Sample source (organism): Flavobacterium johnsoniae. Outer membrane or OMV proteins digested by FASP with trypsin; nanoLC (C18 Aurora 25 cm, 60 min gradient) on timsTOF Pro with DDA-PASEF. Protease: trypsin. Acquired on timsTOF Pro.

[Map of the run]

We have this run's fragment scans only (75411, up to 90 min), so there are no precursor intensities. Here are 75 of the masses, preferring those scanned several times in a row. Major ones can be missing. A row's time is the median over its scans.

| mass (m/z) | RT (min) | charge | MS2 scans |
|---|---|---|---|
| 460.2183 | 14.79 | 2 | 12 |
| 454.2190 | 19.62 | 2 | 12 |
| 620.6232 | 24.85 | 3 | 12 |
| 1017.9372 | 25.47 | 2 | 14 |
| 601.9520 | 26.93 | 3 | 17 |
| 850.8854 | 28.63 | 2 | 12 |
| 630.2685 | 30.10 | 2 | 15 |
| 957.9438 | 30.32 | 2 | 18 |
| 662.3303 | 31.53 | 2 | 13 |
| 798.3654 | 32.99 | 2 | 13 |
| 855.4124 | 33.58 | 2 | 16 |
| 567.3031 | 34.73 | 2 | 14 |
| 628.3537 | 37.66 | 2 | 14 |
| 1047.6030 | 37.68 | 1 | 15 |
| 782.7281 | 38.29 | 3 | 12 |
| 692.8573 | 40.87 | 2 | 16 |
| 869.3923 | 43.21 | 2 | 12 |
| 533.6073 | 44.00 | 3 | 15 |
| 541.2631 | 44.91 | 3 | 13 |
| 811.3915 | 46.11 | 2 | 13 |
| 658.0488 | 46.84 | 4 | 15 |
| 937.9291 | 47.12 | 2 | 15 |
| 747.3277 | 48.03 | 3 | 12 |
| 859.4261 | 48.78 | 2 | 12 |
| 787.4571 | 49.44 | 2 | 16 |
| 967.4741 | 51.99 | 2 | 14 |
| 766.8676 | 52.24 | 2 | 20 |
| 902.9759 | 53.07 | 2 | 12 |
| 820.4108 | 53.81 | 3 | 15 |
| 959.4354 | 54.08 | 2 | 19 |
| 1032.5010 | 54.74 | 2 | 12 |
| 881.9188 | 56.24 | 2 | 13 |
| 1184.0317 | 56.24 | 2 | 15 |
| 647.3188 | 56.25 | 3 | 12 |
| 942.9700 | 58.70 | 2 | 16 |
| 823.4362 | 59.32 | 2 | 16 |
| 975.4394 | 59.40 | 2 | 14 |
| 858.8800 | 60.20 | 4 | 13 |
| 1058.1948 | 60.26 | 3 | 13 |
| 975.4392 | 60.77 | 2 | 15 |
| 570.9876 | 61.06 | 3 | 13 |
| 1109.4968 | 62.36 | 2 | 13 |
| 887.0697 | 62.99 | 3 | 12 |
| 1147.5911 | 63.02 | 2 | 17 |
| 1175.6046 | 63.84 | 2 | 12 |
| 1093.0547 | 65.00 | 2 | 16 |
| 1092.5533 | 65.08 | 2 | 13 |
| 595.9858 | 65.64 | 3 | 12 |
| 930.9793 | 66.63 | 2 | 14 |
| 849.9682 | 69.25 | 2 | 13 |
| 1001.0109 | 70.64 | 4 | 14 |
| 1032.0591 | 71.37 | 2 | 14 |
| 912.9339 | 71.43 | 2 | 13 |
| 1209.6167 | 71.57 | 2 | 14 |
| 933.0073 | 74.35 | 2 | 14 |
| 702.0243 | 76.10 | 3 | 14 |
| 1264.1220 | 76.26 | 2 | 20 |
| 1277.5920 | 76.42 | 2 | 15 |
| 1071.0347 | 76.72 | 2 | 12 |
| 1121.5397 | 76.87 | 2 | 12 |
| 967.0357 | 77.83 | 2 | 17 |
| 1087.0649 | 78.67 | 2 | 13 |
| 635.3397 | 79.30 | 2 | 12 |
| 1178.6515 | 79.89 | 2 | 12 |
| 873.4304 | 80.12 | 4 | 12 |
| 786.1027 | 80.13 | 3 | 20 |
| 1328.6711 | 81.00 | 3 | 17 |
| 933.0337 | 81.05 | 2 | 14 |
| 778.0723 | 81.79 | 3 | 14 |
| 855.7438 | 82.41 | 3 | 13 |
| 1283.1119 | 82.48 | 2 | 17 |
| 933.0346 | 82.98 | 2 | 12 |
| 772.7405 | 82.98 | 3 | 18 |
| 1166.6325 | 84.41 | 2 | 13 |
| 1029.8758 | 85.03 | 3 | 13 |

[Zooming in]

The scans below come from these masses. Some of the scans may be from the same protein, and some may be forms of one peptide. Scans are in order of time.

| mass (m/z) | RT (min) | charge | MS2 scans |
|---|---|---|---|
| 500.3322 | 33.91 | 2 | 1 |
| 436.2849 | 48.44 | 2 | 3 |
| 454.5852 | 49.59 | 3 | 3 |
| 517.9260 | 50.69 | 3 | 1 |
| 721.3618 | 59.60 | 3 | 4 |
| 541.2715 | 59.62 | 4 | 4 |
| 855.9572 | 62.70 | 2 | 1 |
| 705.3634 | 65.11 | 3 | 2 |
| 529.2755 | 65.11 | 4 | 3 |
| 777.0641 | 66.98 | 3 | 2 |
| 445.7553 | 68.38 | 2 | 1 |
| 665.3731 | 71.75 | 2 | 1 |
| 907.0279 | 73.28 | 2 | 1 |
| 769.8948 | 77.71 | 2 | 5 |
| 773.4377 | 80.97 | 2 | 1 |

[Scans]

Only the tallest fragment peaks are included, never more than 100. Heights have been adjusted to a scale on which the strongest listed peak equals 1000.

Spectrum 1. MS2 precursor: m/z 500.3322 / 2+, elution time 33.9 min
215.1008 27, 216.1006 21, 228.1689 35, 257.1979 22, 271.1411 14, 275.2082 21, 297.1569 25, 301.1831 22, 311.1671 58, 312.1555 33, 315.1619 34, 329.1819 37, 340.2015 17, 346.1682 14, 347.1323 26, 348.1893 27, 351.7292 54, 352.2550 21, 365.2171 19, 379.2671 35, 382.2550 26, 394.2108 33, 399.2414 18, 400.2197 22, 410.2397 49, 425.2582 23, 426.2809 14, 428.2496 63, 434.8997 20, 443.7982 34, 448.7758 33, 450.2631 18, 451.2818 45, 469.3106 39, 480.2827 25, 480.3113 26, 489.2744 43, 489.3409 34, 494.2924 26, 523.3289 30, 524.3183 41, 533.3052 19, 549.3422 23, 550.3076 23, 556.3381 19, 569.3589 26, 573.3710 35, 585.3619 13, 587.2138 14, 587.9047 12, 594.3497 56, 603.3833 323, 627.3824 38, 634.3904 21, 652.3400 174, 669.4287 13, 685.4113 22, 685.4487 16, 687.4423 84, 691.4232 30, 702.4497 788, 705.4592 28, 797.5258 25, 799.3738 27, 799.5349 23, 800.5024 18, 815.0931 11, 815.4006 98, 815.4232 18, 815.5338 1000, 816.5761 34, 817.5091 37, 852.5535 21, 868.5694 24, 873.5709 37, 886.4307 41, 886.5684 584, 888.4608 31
Peptide: IALVNTLKK
P(correct): 99%
Source protein: Putative cysteine ligase BshC (bshC, A5F9Z4)
Marked peaks:
275.21 y2
489.34 y4
603.38 y5
702.45 y6
351.73 y6++
815.53 y7
886.57 y8
257.20 y2-H2O
797.53 y7-H2O
868.57 y8-H2O
379.27 b4-H2O
494.29 b5-NH3
329.18 int. NTL
428.25 int. LVNT

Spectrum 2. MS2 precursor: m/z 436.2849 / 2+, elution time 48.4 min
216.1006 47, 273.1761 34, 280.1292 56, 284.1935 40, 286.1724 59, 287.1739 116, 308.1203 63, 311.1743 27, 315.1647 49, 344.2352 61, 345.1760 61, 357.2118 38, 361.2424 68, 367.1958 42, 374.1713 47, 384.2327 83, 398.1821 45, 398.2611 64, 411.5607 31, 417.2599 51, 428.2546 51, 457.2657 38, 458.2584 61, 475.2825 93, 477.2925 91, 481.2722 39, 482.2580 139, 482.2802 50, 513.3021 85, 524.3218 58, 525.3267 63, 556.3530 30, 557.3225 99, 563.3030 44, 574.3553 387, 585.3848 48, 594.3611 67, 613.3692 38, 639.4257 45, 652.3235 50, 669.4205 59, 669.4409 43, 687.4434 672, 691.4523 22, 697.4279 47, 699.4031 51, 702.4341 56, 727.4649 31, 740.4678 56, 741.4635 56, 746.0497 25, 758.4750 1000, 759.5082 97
Against scan 1, the neutral mass is about 128.09 Da lighter. Shifted by that mass: scan 1's y4 to 361.24 (y3 here), y5 to 475.28 (y4 here), y6 to 574.36 (y5 here), y7 to 687.44 (y6 here), y8 to 758.48 (y7 here).
Peptide: IALVNTLK
P(correct): 95%
Source protein: Putative cysteine ligase BshC (bshC, A5F9Z4)
Marked peaks:
361.24 y3
475.28 y4
574.36 y5
687.44 y6
758.48 y7
458.26 y4-NH3
556.35 y5-H2O
557.32 y5-NH3
669.42 y6-H2O
740.47 y7-H2O
741.46 y7-NH3
594.36 b6-H2O
284.19 int. ALV
315.16 int. VNT

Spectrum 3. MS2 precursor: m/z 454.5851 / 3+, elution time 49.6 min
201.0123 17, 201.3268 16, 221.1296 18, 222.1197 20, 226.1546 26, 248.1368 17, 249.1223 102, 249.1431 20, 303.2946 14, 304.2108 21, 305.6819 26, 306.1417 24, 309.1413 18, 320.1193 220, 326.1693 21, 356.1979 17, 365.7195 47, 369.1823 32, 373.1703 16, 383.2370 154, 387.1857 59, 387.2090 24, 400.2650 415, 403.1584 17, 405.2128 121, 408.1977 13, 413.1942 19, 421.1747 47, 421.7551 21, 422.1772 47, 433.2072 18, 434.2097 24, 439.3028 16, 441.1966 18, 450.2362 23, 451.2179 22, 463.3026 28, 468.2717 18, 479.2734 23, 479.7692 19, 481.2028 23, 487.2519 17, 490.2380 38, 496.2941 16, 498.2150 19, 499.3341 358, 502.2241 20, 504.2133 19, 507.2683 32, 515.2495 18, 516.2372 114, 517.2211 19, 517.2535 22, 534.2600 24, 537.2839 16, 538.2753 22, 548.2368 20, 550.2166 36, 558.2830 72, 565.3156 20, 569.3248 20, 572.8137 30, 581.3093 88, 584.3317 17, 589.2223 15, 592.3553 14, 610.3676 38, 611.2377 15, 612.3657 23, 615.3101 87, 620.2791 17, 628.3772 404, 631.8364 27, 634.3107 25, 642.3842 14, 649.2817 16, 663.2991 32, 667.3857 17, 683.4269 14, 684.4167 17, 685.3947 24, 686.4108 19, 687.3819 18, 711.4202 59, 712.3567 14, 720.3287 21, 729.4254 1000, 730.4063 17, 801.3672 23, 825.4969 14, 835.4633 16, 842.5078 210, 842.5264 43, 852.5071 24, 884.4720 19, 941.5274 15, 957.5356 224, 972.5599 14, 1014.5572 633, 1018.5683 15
Peptide: ALYGRNLENRR
P(correct): 45%
Source protein: Curli production assembly/transport component CsgG (BKM63_12660, A0A1J7CIJ0), if the peptide is right
Marked peaks:
687.38 y5
957.54 y7
479.27 y7++
1014.56 y8
405.21 b4
387.21 b4-H2O
450.24 b8-H2O++
507.27 b9-H2O++

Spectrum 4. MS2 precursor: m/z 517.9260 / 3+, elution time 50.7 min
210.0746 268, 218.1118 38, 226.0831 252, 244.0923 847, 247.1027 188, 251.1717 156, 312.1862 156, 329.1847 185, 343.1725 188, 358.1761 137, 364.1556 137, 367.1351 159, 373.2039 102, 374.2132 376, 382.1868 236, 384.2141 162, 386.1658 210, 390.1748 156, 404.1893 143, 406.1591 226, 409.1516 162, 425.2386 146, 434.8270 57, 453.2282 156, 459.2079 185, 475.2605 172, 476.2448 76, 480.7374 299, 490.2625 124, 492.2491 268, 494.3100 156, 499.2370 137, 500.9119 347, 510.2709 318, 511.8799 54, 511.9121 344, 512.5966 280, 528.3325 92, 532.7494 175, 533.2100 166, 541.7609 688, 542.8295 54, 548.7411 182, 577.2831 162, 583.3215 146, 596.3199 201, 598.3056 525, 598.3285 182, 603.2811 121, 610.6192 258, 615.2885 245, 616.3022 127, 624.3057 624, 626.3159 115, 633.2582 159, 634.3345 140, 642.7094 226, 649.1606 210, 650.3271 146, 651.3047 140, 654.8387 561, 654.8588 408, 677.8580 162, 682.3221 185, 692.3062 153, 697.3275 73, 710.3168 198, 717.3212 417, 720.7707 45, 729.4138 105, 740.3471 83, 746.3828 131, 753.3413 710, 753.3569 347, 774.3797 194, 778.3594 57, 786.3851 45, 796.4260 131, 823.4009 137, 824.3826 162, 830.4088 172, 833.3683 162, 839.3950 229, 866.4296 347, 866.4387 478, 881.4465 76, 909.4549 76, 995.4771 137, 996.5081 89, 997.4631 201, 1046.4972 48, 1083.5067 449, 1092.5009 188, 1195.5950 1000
Peptide: DQILSELENHPEK
P(correct): 99%
Source protein: Putative cysteine ligase BshC (bshC, A5F9Z4)
Marked peaks:
373.20 y3
510.27 y4
624.31 y5
753.36 y6
866.44 y7
995.48 y8
541.76 y9++
1195.60 y10
598.31 y10++
654.84 y11++
244.09 b2
492.25 y4-H2O
532.75 y9-H2O++
226.08 b2-H2O
453.23 b4-NH3
329.18 a3
459.21 int. SELE

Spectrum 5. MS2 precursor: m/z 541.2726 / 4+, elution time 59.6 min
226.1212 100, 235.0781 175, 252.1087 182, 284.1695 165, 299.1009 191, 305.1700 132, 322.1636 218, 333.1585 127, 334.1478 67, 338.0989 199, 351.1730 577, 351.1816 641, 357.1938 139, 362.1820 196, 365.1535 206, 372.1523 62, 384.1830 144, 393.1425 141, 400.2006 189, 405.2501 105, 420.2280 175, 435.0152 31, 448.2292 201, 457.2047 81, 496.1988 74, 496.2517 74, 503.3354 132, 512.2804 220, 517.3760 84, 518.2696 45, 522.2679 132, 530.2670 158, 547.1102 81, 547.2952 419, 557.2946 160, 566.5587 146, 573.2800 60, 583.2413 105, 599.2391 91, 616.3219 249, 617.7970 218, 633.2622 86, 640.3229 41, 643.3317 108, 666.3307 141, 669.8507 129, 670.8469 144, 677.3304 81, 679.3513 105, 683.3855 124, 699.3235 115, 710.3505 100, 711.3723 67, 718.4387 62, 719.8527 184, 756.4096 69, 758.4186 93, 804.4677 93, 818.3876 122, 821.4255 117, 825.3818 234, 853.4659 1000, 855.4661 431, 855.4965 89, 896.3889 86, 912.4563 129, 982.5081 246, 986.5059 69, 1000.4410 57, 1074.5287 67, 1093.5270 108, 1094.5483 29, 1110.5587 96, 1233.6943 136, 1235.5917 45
Peptide: NHVPVYDLNQEPLMDIHK
P(correct): 99%
Source protein: Multifunctional fusion protein (fabZ, A5FFU1)
Marked peaks:
284.17 y2
512.28 y4
643.33 y5
322.16 y5++
756.41 y6
853.47 y7
982.51 y8
1110.56 y9
252.11 b2
351.18 b3
448.23 b4
547.30 b5
710.35 b6
825.38 b7
1093.53 y9-NH3
235.08 b2-NH3
334.15 b3-NH3
530.27 b5-NH3
372.15 int. NQE

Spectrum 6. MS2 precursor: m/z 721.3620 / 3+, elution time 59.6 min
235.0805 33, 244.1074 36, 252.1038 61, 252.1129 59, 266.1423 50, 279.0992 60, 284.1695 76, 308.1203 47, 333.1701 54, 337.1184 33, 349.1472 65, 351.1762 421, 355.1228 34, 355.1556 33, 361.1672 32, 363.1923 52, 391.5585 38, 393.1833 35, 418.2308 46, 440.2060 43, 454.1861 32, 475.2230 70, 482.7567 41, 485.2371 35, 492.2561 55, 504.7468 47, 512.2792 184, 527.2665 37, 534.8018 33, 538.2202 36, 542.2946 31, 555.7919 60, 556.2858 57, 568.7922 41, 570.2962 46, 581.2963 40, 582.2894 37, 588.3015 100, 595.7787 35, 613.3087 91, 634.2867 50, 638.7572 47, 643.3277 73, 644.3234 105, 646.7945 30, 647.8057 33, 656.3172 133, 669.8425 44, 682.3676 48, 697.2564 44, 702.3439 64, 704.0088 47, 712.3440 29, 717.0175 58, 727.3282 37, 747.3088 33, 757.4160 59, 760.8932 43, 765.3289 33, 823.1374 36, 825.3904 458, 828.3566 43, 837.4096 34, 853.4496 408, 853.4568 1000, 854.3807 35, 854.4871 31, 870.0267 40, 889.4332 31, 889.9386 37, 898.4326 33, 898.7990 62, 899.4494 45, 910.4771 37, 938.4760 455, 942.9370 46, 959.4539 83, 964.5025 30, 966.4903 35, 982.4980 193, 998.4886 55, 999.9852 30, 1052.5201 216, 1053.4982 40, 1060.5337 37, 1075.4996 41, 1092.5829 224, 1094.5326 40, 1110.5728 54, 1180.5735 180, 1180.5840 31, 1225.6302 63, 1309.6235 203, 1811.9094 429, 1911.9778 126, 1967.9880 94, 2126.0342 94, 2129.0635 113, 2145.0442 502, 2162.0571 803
The same neutral mass as scan 5, in a different charge state and at about the same time. Recurring here: scan 5's b3, b7, y2, y4, y5, y7, y8 and y9.
Peptide: NHVPVYDLNQEPLMDIHK
P(correct): 99%
Source protein: Multifunctional fusion protein (fabZ, A5FFU1)
Marked peaks:
284.17 y2
512.28 y4
643.33 y5
853.46 y7
982.50 y8
1110.57 y9
555.79 y9++
1811.91 y15
252.11 b2
351.18 b3
825.39 b7
938.48 b8
1052.52 b9
1180.57 b10
1309.62 b11
418.23 y7-H2O++
964.50 y8-H2O
482.76 y8-H2O++
235.08 b2-NH3
333.17 b3-H2O
646.79 b11-NH3++
999.99 b17-NH3++
910.48 a8
279.10 int. YD
475.22 int. PVYD
485.24 int. LNQE
570.30 int. PLMDI
588.30 int. PVYDL
702.34 int. PVYDLN

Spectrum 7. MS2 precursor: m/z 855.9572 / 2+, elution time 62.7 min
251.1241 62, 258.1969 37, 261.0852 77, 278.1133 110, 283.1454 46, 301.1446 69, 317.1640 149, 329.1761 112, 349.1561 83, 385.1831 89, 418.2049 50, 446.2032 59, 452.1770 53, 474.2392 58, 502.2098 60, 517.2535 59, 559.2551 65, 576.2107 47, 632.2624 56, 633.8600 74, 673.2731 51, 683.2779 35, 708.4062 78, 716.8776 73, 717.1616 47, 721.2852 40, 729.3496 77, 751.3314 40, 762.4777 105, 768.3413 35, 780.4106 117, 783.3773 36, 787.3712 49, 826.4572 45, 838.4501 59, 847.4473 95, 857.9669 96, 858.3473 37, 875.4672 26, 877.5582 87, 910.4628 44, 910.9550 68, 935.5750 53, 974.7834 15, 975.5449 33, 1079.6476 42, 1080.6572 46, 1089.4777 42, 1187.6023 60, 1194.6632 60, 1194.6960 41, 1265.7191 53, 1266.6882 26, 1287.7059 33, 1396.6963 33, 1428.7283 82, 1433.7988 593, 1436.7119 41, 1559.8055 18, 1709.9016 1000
Peptide: YNPAADFGISSSIIKK
P(correct): 90%
Source protein: DUF4421 domain-containing protein (Fjoh_2169, A5FHX0)
Marked peaks:
762.48 y7
1079.65 y10
1194.66 y11
1265.72 y12
1433.80 y14
278.11 b2
446.20 b4
632.26 b6
1436.71 b14
708.41 y14-H2O++
261.09 b2-NH3
418.20 a4
847.45 precursor-NH3++
559.26 int. PAADFG
1080.66 y10 M+1

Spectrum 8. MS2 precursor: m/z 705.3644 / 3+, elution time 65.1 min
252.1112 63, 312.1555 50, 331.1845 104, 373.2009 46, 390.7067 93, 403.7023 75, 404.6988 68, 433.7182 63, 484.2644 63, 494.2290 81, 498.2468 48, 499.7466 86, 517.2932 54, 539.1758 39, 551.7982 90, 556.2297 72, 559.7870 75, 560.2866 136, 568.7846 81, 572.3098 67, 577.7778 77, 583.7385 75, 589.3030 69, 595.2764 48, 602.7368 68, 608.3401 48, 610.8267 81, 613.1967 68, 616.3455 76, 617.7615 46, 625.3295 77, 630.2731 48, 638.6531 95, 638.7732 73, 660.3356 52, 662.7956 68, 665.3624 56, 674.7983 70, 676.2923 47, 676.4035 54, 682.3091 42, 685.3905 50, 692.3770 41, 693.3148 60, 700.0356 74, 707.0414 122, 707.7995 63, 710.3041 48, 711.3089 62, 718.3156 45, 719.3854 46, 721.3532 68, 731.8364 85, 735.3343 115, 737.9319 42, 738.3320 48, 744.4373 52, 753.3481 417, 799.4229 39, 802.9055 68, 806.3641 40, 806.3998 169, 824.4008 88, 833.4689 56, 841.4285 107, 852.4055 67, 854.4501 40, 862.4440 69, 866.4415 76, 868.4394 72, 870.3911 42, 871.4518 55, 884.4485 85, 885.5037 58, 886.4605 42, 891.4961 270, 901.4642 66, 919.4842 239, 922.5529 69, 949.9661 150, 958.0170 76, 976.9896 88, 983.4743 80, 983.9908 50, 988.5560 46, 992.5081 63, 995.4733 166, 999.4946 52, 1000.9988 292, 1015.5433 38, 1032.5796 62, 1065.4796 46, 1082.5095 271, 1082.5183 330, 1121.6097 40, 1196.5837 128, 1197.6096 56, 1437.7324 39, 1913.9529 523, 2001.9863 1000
Against scan 4, the neutral mass is about 562.32 Da heavier. The peaks in common include that scan's y3, y6, y7 and y8. Moved by the same mass: scan 4's b2 to 806.40 (b7 here).
Peptide: ISFSKDQILSELENHPEK
P(correct): 99%
Source protein: Putative cysteine ligase BshC (bshC, A5F9Z4)
Marked peaks:
373.20 y3
753.35 y6
866.44 y7
433.72 y7++
995.47 y8
498.25 y8++
1082.51 y9
1913.95 y16
638.65 y16+++
1001.00 y17++
806.40 b7
403.70 b7++
919.48 b8
1032.58 b9
802.91 b14++
871.45 b15++
735.33 y6-H2O
1065.48 y9-NH3
589.30 y10-H2O++
660.34 b6-H2O
901.46 b8-H2O
1015.54 b9-NH3
551.80 b10-NH3++
862.44 b15-H2O++

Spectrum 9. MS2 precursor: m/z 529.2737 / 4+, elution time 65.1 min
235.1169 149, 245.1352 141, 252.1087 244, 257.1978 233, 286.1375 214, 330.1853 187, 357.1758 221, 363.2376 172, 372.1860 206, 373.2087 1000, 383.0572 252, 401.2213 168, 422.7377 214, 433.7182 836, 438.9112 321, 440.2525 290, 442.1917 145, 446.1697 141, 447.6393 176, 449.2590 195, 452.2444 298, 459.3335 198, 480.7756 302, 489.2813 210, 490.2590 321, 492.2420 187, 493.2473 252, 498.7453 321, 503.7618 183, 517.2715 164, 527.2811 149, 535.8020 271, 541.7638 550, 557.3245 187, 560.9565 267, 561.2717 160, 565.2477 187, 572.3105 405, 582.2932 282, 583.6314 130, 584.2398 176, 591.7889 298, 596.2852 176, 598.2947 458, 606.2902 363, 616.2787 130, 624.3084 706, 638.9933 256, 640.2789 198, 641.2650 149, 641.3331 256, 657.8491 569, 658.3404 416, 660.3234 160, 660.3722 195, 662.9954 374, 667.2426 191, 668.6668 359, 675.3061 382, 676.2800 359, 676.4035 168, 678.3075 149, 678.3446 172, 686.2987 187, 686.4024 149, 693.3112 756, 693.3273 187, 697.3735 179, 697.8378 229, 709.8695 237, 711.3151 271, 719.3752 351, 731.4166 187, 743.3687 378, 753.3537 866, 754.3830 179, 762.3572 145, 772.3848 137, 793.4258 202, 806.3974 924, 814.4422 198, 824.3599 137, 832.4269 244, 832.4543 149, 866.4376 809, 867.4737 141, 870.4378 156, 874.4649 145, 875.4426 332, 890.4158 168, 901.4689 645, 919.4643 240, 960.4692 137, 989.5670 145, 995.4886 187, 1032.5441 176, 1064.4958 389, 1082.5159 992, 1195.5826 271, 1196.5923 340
The same neutral mass as scan 8, in a different charge state and at about the same time. The peaks in common include scan 8's b7, y3, y6, y7, y7++, y8 and y9.
Peptide: ISFSKDQILSELENHPEK
P(correct): 99%
Source protein: Putative cysteine ligase BshC (bshC, A5F9Z4)
Marked peaks:
373.21 y3
624.31 y5
753.35 y6
866.44 y7
433.72 y7++
995.49 y8
1082.52 y9
541.76 y9++
1195.58 y10
598.29 y10++
678.34 b6
806.40 b7
493.25 y4-NH3
606.29 y5-H2O
1064.50 y9-H2O
709.87 y12-H2O++
875.44 y15-NH3++
330.19 b3-H2O
660.32 b6-H2O
901.47 b8-H2O
357.18 int. DQI
372.19 int. KDQ
1196.59 y10 M+1

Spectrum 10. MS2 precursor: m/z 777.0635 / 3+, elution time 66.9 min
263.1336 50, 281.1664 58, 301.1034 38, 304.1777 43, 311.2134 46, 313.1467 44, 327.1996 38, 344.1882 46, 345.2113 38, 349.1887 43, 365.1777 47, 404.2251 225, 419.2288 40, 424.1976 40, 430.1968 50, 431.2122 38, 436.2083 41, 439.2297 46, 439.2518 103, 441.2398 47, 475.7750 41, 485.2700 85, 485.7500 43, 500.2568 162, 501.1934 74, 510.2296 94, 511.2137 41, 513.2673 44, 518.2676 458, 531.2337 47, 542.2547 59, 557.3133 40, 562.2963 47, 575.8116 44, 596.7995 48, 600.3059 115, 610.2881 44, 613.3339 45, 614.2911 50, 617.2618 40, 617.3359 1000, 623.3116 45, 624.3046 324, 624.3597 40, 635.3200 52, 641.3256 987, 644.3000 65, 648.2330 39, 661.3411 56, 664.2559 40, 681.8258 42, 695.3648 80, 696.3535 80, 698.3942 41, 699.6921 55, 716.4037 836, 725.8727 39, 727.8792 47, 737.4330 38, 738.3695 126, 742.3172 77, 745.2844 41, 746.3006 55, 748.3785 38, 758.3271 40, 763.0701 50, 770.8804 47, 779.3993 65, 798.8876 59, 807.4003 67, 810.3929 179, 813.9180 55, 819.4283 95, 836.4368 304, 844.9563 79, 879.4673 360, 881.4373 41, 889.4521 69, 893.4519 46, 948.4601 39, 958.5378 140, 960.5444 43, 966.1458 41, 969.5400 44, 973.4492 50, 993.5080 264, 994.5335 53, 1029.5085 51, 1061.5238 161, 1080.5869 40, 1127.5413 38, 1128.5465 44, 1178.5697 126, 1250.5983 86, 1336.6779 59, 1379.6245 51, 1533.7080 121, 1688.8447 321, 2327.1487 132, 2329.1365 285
Peptide: VDLQGQPVIEADANYVVNTQR
P(correct): 99%
Source protein: Multifunctional fusion protein (fabZ, A5FFU1)
Marked peaks:
404.23 y3
518.27 y4
617.34 y5
716.40 y6
879.47 y7
993.51 y8
1250.60 y11
1688.84 y15
513.27 b5
641.33 b6
738.37 b7
1336.68 b13
500.26 y4-H2O
600.31 y5-NH3
698.39 y6-H2O
681.83 y12-NH3++
623.31 b6-H2O
624.30 b6-NH3
819.43 b8-H2O
485.27 a5
613.33 a6
439.25 int. PVIE

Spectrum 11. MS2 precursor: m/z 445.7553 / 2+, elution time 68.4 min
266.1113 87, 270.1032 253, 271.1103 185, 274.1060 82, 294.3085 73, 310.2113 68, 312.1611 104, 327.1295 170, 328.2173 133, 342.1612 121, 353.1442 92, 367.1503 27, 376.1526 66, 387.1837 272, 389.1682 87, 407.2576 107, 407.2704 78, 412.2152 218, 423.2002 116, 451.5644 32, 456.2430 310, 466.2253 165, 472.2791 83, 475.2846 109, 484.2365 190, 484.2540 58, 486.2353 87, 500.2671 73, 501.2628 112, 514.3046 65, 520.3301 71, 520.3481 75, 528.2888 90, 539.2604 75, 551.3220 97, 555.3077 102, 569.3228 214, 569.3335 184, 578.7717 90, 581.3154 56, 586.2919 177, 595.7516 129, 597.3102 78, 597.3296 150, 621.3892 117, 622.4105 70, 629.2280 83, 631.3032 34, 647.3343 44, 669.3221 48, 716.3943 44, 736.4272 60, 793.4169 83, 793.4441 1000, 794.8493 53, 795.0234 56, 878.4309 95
Peptide: PGDTLIFK
P(correct): 99%
Source protein: Multifunctional fusion protein (fabZ, A5FFU1)
Marked peaks:
407.27 y3
520.35 y4
621.39 y5
736.43 y6
793.44 y7
270.10 b3
484.24 b5
597.33 b6
353.14 b4-H2O
466.23 b5-H2O
456.24 a5
387.18 int. GDTL

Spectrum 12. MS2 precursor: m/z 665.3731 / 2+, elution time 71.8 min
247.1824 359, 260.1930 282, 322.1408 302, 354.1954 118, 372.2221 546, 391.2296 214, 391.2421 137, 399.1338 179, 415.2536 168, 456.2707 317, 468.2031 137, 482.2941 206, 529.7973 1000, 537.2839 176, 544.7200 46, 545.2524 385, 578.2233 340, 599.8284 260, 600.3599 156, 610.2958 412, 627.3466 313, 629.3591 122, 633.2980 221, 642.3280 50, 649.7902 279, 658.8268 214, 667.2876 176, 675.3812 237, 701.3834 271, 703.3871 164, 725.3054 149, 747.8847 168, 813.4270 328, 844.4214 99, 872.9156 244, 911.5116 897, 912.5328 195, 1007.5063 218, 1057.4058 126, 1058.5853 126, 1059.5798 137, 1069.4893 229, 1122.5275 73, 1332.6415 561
Peptide: ISAFPIDLTPQK
P(correct): 90%
Source protein: Putative cysteine ligase BshC (bshC, A5F9Z4)
Marked peaks:
372.22 y3
701.38 y6
911.51 y8
456.27 y8++
1058.59 y9
529.80 y9++
629.36 b6
599.83 y11-H2O++
1059.58 y9 M+1

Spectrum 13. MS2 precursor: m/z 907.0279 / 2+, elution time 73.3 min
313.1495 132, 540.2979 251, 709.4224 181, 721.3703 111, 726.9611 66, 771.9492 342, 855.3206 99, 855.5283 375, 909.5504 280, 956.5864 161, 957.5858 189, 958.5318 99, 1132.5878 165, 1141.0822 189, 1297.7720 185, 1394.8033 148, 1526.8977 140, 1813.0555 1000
Peptide: ISAFPIDLTPQKEILK
P(correct): 90%
Source protein: Putative cysteine ligase BshC (bshC, A5F9Z4)
Marked peaks:
855.53 y7
956.59 y8
1297.77 y11
1394.80 y12
958.53 b9
1813.06 precursor
709.42 int. PQKEIL
957.59 y8 M+1

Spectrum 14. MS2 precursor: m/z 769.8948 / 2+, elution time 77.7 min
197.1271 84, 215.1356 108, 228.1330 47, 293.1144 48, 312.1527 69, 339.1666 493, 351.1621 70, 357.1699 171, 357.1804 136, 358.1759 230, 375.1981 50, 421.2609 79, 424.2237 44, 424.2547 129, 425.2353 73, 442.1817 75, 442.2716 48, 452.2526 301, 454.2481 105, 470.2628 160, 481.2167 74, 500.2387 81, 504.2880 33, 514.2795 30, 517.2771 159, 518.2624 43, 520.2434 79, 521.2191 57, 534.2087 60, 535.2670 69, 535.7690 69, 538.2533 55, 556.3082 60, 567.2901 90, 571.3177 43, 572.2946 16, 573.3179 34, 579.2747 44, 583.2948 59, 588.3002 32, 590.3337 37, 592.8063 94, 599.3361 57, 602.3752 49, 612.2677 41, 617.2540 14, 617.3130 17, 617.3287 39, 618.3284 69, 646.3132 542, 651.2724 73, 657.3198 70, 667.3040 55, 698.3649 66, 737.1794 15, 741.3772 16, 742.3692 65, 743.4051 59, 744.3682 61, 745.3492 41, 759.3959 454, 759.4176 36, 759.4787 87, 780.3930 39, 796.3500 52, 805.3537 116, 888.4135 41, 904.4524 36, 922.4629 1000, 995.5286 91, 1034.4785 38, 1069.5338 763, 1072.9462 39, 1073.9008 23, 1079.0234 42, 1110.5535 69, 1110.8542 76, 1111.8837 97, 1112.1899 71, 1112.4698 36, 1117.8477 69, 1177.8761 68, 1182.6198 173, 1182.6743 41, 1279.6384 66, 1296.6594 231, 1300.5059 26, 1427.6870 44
Peptide: EINLFYIEDNLR
P(correct): 99%
Source protein: Putative cysteine ligase BshC (bshC, A5F9Z4)
Marked peaks:
517.28 y4
646.31 y5
759.40 y6
922.46 y7
1069.53 y8
535.27 y8++
1182.62 y9
1296.66 y10
357.18 b3
470.26 b4
617.33 b5
780.39 b6
500.24 y4-NH3
741.38 y6-H2O
742.37 y6-NH3
904.45 y7-H2O
583.29 y9-NH3++
1279.64 y10-NH3
339.17 b3-H2O
452.25 b4-H2O
215.14 a2
228.13 int. IN
424.22 int. LFY
535.77 y8++ M+1

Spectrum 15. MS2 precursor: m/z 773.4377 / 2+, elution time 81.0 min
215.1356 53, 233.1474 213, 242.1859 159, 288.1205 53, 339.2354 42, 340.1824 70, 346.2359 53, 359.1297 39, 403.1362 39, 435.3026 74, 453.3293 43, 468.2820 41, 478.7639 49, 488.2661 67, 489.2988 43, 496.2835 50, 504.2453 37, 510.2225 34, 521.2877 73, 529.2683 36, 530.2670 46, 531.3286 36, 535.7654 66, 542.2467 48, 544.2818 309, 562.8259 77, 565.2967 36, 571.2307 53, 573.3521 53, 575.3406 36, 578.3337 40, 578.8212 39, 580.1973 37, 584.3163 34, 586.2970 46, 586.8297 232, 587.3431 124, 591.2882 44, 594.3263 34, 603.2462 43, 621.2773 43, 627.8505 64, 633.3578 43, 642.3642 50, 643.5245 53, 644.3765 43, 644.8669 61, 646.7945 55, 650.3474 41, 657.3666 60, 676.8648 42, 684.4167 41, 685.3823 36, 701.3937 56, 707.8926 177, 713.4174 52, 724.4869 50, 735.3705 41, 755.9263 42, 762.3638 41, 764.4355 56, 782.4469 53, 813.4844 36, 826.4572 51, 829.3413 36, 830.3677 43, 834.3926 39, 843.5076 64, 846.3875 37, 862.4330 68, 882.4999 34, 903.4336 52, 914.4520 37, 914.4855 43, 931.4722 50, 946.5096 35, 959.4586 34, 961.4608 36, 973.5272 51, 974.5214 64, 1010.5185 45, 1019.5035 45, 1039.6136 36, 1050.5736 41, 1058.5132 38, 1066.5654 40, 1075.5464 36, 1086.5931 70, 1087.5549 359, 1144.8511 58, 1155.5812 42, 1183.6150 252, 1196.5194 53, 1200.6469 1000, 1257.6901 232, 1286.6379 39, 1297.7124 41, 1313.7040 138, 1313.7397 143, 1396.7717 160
Peptide: LKPLEMNFNIITI
P(correct): 99%
Source protein: Putative cysteine ligase BshC (bshC, A5F9Z4)
Marked peaks:
233.15 y2
346.24 y3
573.35 y5
242.19 b2
339.24 b3
826.46 b7
973.53 b8
1087.55 b9
544.28 b9++
1200.65 b10
1313.74 b11
657.37 b11++
707.89 b12++
215.14 y2-H2O
435.30 b4-NH3
535.77 b9-NH3++
1183.62 b10-NH3
1396.77 b12-H2O
764.44 precursor-H2O++
468.28 int. KPLE

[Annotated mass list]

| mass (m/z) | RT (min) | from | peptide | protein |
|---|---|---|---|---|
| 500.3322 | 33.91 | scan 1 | IALVNTLKK | bshC |
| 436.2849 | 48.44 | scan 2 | IALVNTLK | bshC |
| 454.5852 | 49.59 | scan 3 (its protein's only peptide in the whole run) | ALYGRNLENRR (only a guess) | Curli production assembly/transport component CsgG (A0A1J7CIJ0), if the peptide is right (rests on one peptide) |
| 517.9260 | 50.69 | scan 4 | DQILSELENHPEK | bshC |
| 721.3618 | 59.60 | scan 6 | NHVPVYDLNQEPLMDIHK | fabZ |
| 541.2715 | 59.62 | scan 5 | NHVPVYDLNQEPLMDIHK | fabZ |
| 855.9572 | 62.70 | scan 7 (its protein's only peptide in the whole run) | YNPAADFGISSSIIKK | DUF4421 domain-containing protein (A5FHX0) (rests on one peptide) |
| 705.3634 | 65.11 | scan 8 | ISFSKDQILSELENHPEK | bshC |
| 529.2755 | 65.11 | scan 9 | ISFSKDQILSELENHPEK | bshC |
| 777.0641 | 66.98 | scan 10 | VDLQGQPVIEADANYVVNTQR | fabZ |
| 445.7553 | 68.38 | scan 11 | PGDTLIFK | fabZ |
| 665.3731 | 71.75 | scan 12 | ISAFPIDLTPQK | bshC |
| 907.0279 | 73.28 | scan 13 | ISAFPIDLTPQKEILK | bshC |
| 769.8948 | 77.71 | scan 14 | EINLFYIEDNLR | bshC |
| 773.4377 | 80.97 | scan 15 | LKPLEMNFNIITI | bshC |

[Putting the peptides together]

- Scans 1, 2, 4, 8, 9, 12, 13, 14 and 15: 8 peptides of Putative cysteine ligase BshC (bshC, A5F9Z4). These scans cover residues 58-66, 274-285, 302-319, 409-424 and 517-529 of its 529 residues.
- Scans 5, 6, 10 and 11: 3 peptides of Multifunctional fusion protein (fabZ, A5FFU1). These scans cover residues 45-65, 310-327 and 420-427 of its 465 residues.